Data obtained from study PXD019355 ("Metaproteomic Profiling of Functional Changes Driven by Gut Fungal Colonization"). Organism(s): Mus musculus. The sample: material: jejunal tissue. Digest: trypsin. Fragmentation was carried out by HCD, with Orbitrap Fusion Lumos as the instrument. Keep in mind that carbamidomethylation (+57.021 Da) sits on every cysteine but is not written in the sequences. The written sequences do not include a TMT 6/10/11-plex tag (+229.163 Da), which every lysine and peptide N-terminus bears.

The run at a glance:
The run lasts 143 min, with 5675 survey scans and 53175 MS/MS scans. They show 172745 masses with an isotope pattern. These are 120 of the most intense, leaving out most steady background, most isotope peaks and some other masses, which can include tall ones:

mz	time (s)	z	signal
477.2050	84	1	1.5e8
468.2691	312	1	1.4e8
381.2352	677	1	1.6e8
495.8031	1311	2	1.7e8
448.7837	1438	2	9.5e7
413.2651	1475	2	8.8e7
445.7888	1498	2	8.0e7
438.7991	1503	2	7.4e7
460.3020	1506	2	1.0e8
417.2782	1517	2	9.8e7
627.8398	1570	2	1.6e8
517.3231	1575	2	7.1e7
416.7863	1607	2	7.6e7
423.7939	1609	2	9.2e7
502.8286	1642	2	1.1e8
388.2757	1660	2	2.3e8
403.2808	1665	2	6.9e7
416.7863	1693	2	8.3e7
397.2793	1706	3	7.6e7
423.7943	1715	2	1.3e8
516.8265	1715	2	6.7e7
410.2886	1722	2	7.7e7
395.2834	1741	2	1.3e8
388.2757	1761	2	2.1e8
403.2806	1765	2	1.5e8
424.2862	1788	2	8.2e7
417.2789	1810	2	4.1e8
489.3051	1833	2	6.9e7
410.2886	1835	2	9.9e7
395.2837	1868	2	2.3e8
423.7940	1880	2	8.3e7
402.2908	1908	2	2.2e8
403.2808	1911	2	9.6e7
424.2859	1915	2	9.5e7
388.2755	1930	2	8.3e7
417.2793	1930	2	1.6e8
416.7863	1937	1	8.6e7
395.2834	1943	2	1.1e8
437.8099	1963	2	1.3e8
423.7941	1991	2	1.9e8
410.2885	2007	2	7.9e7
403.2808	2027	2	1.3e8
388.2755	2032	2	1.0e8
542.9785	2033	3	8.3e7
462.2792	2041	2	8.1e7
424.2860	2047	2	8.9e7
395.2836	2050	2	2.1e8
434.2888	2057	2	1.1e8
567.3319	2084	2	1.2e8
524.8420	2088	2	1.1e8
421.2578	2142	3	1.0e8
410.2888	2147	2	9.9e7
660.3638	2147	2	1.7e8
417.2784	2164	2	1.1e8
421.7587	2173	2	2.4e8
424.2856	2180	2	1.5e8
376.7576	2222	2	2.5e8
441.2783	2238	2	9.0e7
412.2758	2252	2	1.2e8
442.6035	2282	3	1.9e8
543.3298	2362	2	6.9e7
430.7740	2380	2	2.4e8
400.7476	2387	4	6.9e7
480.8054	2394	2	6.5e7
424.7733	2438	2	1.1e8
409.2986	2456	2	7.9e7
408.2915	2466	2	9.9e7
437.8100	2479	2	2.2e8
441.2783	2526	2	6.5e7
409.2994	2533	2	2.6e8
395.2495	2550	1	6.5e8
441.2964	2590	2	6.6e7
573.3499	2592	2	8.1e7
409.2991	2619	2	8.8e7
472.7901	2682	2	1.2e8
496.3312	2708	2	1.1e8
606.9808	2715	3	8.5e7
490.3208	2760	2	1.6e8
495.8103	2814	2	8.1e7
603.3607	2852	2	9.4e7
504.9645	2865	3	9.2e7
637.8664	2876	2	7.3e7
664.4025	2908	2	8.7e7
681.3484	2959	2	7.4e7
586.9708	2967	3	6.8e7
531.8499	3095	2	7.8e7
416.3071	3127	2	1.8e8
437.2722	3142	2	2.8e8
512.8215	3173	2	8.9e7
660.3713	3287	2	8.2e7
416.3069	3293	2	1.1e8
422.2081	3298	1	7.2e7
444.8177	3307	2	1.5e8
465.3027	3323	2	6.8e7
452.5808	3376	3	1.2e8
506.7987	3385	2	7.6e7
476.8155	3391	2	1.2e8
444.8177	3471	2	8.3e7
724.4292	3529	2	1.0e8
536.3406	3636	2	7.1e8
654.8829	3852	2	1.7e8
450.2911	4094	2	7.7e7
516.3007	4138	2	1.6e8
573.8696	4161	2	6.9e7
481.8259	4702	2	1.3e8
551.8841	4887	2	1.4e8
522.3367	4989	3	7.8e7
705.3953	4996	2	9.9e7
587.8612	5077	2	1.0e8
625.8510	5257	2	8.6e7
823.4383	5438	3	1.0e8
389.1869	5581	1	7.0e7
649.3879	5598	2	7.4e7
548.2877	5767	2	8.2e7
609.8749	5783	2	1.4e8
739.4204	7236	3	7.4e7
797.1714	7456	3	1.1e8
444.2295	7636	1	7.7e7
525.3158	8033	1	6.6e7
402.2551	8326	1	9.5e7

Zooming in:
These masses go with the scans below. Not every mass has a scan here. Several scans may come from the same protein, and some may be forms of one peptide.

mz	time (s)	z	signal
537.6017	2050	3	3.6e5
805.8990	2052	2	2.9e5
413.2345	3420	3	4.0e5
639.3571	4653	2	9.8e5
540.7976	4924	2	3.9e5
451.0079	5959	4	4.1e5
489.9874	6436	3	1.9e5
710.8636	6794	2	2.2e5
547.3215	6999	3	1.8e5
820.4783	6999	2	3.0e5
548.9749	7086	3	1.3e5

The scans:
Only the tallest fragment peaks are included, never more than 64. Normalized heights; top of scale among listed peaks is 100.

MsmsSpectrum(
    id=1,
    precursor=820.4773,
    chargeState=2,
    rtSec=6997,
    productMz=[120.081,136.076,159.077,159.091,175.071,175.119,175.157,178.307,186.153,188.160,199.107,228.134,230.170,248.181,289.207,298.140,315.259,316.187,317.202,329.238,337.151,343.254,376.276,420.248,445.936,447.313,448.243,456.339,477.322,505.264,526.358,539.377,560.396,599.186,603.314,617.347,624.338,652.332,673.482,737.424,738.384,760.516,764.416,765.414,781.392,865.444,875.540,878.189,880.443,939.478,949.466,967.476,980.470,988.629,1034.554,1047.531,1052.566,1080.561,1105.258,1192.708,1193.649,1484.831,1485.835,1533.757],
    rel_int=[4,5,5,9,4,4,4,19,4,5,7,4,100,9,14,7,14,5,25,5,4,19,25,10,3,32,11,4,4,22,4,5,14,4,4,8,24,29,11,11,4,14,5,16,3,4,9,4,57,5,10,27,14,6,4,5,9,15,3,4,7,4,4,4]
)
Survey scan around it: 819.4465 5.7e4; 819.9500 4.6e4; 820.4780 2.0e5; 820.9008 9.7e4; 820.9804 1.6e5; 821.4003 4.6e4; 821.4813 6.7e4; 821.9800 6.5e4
Marked peaks: [(376.276, "y1 +K"), (447.313, "y2 +A"), (560.396, "y3 +I"), (673.482, "y4 +I"), (760.516, "y5 +S"), (875.540, "y6 +D"), (988.629, "y7 +I"), (1192.708, "y9 +GF"), (317.202, "b1 +S"), (448.243, "b2 +M"), (505.264, "b3 +G"), (652.332, "b4 +F"), (765.414, "b5 +I"), (880.443, "b6 +D"), (967.476, "b7 +S"), (1080.561, "b8 +I"), (1193.649, "b9 +I"), (949.466, "b7-H2O"), (289.207, "a1"), (420.248, "a2"), (624.338, "a4"), (737.424, "a5"), (939.478, "a7"), (1052.566, "a8"), (120.081, "Imm-F"), (230.170, "cleaved tag")]
Interpretation: SMGFIDSIIAK - 0.99
Source protein: ATP-binding cassette sub-family D member 3 (Abcd3, P55096)

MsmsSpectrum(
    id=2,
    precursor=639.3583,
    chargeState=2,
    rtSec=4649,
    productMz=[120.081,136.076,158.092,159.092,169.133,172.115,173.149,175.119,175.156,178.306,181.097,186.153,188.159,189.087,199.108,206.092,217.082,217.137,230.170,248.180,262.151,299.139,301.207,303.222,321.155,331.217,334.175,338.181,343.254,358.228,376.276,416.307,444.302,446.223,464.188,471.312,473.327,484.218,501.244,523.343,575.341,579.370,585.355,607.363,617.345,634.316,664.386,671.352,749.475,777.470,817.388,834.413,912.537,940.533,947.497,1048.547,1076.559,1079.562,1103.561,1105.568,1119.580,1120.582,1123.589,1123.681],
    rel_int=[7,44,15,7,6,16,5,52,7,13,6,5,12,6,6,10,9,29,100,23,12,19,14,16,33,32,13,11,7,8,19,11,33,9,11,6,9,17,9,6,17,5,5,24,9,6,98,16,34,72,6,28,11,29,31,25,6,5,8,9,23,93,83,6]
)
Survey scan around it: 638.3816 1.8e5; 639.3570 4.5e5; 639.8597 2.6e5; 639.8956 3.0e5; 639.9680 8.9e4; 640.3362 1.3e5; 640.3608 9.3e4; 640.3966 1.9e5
Marked peaks: [(175.119, "y1 +R"), (338.181, "y2 +Y"), (501.244, "y3 +Y"), (671.352, "y5 +GI"), (834.413, "y6 +Y"), (947.497, "y7 +L"), (331.217, "b1 +T"), (444.302, "b2 +L"), (607.363, "b3 +Y"), (664.386, "b4 +G"), (777.470, "b5 +I"), (940.533, "b6 +Y"), (158.092, "y1-NH3"), (321.155, "y2-NH3"), (484.218, "y3-NH3"), (817.388, "y6-NH3"), (303.222, "a1"), (416.307, "a2"), (579.370, "a3"), (749.475, "a5"), (912.537, "a6"), (334.175, "int. LYG"), (136.076, "Imm-Y"), (230.170, "cleaved tag")]
Interpretation: TLYGIYYR - 0.99
Source protein: Colipase (Clps, Q9CQC2)

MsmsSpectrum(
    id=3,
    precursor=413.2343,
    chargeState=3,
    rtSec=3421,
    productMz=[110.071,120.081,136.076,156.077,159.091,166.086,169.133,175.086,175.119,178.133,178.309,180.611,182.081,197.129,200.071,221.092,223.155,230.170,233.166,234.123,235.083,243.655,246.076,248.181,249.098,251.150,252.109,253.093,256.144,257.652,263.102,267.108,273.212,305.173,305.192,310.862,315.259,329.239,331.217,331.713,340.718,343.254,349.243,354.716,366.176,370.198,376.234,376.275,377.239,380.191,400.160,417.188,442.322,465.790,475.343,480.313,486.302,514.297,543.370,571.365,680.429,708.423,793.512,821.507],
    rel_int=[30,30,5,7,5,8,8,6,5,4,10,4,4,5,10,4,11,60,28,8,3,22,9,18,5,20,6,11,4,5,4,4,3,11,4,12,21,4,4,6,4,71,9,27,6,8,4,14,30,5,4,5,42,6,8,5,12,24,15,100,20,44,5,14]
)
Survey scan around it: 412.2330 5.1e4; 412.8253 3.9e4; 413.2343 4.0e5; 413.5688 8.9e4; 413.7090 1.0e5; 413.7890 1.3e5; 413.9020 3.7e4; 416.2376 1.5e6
Marked peaks: [(166.086, "y1 +F"), (417.188, "y3 +HN"), (343.254, "b1 +L"), (442.322, "b2 +V"), (571.365, "b3 +E"), (708.423, "b4 +H"), (354.716, "b4^2"), (821.507, "b5 +L"), (263.102, "y2-NH3"), (400.160, "y3-NH3"), (315.259, "a1"), (543.370, "a3"), (680.429, "a4"), (793.512, "a5"), (223.155, "int. HL-CO"), (249.098, "int. EH-H2O"), (251.150, "int. HL"), (252.109, "int. HN"), (267.108, "int. EH"), (366.176, "int. VEH"), (380.191, "int. EHL"), (110.071, "Imm-H"), (120.081, "Imm-F"), (230.170, "cleaved tag")]
Interpretation: LVEHLHNF - 0.98
Source protein: ATP-binding cassette sub-family D member 3 (Abcd3, P55096)

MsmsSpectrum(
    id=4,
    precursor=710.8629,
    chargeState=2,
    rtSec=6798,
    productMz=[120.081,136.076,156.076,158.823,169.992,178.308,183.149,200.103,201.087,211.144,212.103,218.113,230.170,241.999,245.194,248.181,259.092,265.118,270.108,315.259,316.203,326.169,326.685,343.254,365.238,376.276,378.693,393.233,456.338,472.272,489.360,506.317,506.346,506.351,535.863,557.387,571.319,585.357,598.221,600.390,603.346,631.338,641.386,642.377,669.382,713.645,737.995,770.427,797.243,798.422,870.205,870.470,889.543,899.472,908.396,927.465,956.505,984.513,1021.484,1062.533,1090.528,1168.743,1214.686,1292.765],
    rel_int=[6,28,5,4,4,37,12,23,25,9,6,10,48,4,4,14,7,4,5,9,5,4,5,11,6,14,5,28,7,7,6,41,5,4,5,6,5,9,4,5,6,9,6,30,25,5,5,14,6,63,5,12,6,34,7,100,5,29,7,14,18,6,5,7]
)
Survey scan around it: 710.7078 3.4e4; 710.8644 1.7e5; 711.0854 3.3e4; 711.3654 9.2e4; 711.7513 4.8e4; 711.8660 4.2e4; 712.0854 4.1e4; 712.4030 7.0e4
Marked peaks: [(218.113, "y2 +QA"), (393.233, "b1 +Y"), (506.317, "b2 +L"), (669.382, "b3 +Y"), (798.422, "b4 +E"), (927.465, "b5 +E"), (1090.528, "b6 +Y"), (200.103, "y2-H2O"), (201.087, "y2-NH3"), (365.238, "a1"), (641.386, "a3"), (770.427, "a4"), (899.472, "a5"), (1062.533, "a6"), (259.092, "int. EE"), (136.076, "Imm-Y"), (230.170, "cleaved tag")]
Interpretation: YLYEEYLQA - 0.99
Source protein: ATP-binding cassette sub-family D member 3 (Abcd3, P55096)

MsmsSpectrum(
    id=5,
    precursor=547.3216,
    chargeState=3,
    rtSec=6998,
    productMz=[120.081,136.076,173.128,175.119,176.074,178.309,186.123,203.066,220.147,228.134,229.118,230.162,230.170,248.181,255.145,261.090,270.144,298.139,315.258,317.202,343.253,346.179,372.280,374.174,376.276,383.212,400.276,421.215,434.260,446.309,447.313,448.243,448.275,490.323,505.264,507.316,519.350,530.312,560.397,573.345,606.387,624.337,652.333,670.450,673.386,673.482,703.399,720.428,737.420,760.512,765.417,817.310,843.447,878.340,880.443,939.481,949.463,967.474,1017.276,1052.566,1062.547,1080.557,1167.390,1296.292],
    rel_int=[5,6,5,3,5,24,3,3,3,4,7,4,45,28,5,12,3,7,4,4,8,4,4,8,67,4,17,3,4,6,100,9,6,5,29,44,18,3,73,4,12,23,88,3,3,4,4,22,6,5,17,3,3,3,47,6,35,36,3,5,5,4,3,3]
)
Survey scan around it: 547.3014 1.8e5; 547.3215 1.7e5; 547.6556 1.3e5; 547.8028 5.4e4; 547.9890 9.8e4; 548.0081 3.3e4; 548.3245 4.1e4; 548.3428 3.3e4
The same neutral mass as scan 1, at another charge and at about the same time. Shared peaks include scan 1's b6, b7, b8, y1, y2, y3, y4 and y5.
Marked peaks: [(376.276, "y1 +K"), (447.313, "y2 +A"), (560.397, "y3 +I"), (673.482, "y4 +I"), (760.512, "y5 +S"), (317.202, "b1 +S"), (448.243, "b2 +M"), (505.264, "b3 +G"), (652.333, "b4 +F"), (765.417, "b5 +I"), (880.443, "b6 +D"), (967.474, "b7 +S"), (1080.557, "b8 +I"), (949.463, "b7-H2O"), (1062.547, "b8-H2O"), (624.337, "a4"), (737.420, "a5"), (939.481, "a7"), (1052.566, "a8"), (203.066, "int. DS"), (229.118, "int. ID"), (120.081, "Imm-F"), (230.170, "cleaved tag")]
Interpretation: SMGFIDSIIAK - 0.99
Source protein: ATP-binding cassette sub-family D member 3 (Abcd3, P55096)

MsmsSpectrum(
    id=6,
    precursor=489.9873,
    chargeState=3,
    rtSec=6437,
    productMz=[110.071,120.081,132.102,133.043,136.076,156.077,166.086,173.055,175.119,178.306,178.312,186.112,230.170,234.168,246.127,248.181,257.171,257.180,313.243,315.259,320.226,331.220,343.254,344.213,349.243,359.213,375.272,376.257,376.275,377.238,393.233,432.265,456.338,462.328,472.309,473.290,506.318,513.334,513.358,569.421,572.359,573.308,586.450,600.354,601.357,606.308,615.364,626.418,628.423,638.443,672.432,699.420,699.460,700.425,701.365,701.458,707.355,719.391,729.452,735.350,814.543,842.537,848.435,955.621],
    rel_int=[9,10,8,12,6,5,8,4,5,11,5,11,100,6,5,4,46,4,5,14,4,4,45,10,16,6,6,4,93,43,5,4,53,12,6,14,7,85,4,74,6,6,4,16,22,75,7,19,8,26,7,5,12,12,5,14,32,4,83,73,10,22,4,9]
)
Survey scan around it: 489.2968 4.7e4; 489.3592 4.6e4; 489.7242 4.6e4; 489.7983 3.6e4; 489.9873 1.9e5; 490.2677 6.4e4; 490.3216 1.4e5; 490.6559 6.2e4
Marked peaks: [(376.275, "y1 +K"), (513.334, "y2 +H"), (257.171, "y2^2"), (626.418, "y3 +L"), (343.254, "b1 +L"), (456.338, "b2 +L"), (569.421, "b3 +L"), (729.452, "b4 +C"), (842.537, "b5 +L"), (955.621, "b6 +L"), (315.259, "a1"), (701.458, "a4"), (814.543, "a5"), (110.071, "Imm-H"), (133.043, "Imm-C(cam)"), (230.170, "cleaved tag")]
Interpretation: LLLCLLHK - 0.99
Source protein: ATP-binding cassette sub-family D member 3 (Abcd3, P55096)

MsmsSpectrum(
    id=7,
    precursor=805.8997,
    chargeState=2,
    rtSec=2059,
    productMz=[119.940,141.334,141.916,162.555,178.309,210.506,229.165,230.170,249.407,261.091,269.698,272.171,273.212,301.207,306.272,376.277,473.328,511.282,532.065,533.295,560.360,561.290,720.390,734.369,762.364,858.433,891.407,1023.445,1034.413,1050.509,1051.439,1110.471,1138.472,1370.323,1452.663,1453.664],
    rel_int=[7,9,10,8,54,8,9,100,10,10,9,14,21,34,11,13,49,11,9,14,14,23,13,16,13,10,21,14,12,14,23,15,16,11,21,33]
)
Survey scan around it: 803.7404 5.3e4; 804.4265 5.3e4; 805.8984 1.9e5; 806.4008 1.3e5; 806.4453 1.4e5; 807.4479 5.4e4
Marked peaks: [(376.277, "y1 +K"), (473.328, "y2 +P"), (560.360, "y3 +S"), (720.390, "y4 +C"), (1050.509, "y7 +NSE"), (301.207, "b1 +A"), (561.290, "b3 +ME"), (762.364, "b5 +NS"), (891.407, "b6 +E"), (1051.439, "b7 +C"), (1138.472, "b8 +S"), (1034.413, "b7-NH3"), (273.212, "a1"), (533.295, "a3"), (734.369, "a5"), (1023.445, "a7"), (1110.471, "a8"), (261.091, "int. ME"), (230.170, "cleaved tag")]
Interpretation: AMENSECSPK - 0.99
Source protein: Colipase (Clps, Q9CQC2)

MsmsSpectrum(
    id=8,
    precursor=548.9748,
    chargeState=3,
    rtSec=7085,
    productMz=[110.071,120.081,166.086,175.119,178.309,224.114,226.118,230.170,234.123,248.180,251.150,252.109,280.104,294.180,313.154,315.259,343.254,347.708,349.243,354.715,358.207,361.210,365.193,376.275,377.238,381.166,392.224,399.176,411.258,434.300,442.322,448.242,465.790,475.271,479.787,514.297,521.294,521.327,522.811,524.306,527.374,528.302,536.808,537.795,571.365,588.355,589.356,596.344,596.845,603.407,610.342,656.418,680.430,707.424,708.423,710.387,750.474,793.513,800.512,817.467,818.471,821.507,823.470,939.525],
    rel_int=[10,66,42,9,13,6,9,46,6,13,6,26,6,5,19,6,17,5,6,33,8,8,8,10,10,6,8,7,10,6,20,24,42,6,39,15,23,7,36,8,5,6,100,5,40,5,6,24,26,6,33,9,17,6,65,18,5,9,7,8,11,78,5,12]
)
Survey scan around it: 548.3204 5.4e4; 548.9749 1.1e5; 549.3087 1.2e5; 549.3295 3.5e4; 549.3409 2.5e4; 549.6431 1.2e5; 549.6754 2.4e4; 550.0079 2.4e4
Against scan 3, the neutral mass is about 407.22 Da heavier. Recurring here: scan 3's b1, b2, b3, b4, b4^2, b5 and y1.
Marked peaks: [(166.086, "y1 +F"), (313.154, "y2 +F"), (343.254, "b1 +L"), (442.322, "b2 +V"), (571.365, "b3 +E"), (708.423, "b4 +H"), (354.715, "b4^2"), (821.507, "b5 +L"), (411.258, "b5^2"), (479.787, "b6^2 +H"), (536.808, "b7^2 +N"), (610.342, "b8^2 +F"), (315.259, "a1"), (680.430, "a4"), (793.513, "a5"), (224.114, "int. HN-CO"), (251.150, "int. HL"), (252.109, "int. HN"), (365.193, "int. LHN"), (399.176, "int. HNF"), (110.071, "Imm-H"), (120.081, "Imm-F"), (230.170, "cleaved tag")]
Interpretation: LVEHLHNFIFF - 0.99
Source protein: ATP-binding cassette sub-family D member 3 (Abcd3, P55096)

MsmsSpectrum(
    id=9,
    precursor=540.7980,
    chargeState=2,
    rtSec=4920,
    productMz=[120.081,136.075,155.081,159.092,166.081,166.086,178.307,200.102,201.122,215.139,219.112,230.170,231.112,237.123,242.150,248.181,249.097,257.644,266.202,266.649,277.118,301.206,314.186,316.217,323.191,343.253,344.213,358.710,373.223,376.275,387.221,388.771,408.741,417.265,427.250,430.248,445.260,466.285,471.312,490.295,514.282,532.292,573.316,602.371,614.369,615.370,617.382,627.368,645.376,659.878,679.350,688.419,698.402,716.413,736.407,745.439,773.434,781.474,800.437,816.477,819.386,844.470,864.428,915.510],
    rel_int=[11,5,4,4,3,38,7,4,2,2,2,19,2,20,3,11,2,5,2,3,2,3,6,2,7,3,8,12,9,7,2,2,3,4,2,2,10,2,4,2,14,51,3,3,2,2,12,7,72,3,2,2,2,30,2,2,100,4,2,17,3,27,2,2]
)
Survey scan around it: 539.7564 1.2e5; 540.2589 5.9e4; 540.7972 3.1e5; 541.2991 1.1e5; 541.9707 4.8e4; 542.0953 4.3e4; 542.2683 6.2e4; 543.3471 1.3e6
Marked peaks: [(166.086, "y1 +F"), (237.123, "y2 +A"), (344.213, "b1 +N"), (445.260, "b2 +T"), (532.292, "b3 +S"), (645.376, "b4 +L"), (716.413, "b5 +A"), (773.434, "b6 +G"), (844.470, "b7 +A"), (915.510, "b8 +A"), (219.112, "y2-H2O"), (427.250, "b2-H2O"), (514.282, "b3-H2O"), (627.368, "b4-H2O"), (698.402, "b5-H2O"), (316.217, "a1"), (417.265, "a2"), (617.382, "a4"), (688.419, "a5"), (745.439, "a6"), (816.477, "a7"), (200.102, "int. AGA"), (201.122, "int. SL"), (242.150, "int. LAG"), (120.081, "Imm-F"), (230.170, "cleaved tag")]
Interpretation: NTSLAGAAF - 0.99
Source protein: ATP-binding cassette sub-family D member 3 (Abcd3, P55096)

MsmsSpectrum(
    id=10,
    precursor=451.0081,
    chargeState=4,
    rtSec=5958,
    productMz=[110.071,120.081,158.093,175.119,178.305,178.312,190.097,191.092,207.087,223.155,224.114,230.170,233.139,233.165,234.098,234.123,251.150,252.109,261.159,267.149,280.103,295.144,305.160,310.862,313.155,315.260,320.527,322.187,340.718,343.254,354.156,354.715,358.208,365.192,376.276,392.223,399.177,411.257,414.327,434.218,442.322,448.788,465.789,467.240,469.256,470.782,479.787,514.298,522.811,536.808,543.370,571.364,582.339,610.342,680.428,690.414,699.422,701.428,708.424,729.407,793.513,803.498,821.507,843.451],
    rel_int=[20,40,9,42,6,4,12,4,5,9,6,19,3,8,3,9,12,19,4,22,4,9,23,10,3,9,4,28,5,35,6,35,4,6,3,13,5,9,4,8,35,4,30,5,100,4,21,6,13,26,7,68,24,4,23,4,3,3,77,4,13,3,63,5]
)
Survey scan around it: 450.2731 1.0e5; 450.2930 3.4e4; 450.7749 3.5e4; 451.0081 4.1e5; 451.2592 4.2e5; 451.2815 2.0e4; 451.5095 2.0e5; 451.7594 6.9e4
Against scan 8, the neutral mass is about 156.10 Da heavier. The peaks in common include that scan's b3, b4, b4^2, b5, b5^2, b6^2, b7^2 and b8^2. Shifted by that mass: that scan's y1 to 322.187 (y2 here), y2 to 469.256 (y3 here).
Marked peaks: [(175.119, "y1 +R"), (322.187, "y2 +F"), (469.256, "y3 +F"), (582.339, "y4 +I"), (729.407, "y5 +F"), (843.451, "y6 +N"), (343.254, "b1 +L"), (442.322, "b2 +V"), (571.364, "b3 +E"), (708.424, "b4 +H"), (354.715, "b4^2"), (821.507, "b5 +L"), (411.257, "b5^2"), (479.787, "b6^2 +H"), (536.808, "b7^2 +N"), (358.208, "b7^3"), (610.342, "b8^2 +F"), (158.093, "y1-NH3"), (305.160, "y2-NH3"), (690.414, "b4-H2O"), (803.498, "b5-H2O"), (470.782, "b6-H2O^2"), (315.260, "a1"), (414.327, "a2"), (543.370, "a3"), (680.428, "a4"), (793.513, "a5"), (223.155, "int. HL-CO"), (224.114, "int. HN-CO"), (233.165, "int. FI-CO"), (251.150, "int. HL"), (252.109, "int. HN"), (261.159, "int. FI"), (267.149, "int. FF-CO"), (295.144, "int. FF"), (365.192, "int. LHN"), (399.177, "int. HNF"), (110.071, "Imm-H"), (120.081, "Imm-F"), (230.170, "cleaved tag")]
Interpretation: LVEHLHNFIFFR - 0.99
Source protein: ATP-binding cassette sub-family D member 3 (Abcd3, P55096)

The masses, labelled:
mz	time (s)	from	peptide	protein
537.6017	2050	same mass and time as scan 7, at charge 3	AMENSECSPK	Clps
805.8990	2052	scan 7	AMENSECSPK	Clps
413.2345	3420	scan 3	LVEHLHNF	Abcd3
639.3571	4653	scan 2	TLYGIYYR	Clps
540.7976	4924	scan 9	NTSLAGAAF	Abcd3
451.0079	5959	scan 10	LVEHLHNFIFFR	Abcd3
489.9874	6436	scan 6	LLLCLLHK	Abcd3
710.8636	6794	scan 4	YLYEEYLQA	Abcd3
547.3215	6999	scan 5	SMGFIDSIIAK	Abcd3
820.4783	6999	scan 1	SMGFIDSIIAK	Abcd3
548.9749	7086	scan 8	LVEHLHNFIFF	Abcd3

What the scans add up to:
- Scans 1, 3, 4, 5, 6, 8, 9 and 10: 7 peptides of ATP-binding cassette sub-family D member 3 (Abcd3, P55096). These scans cover residues 12-28, 161-169, 299-310 and 312-322 of its 659 residues.
- Scans 2 and 7: 2 peptides of Colipase (Clps, Q9CQC2). These scans cover residues 61-78 of its 113 residues.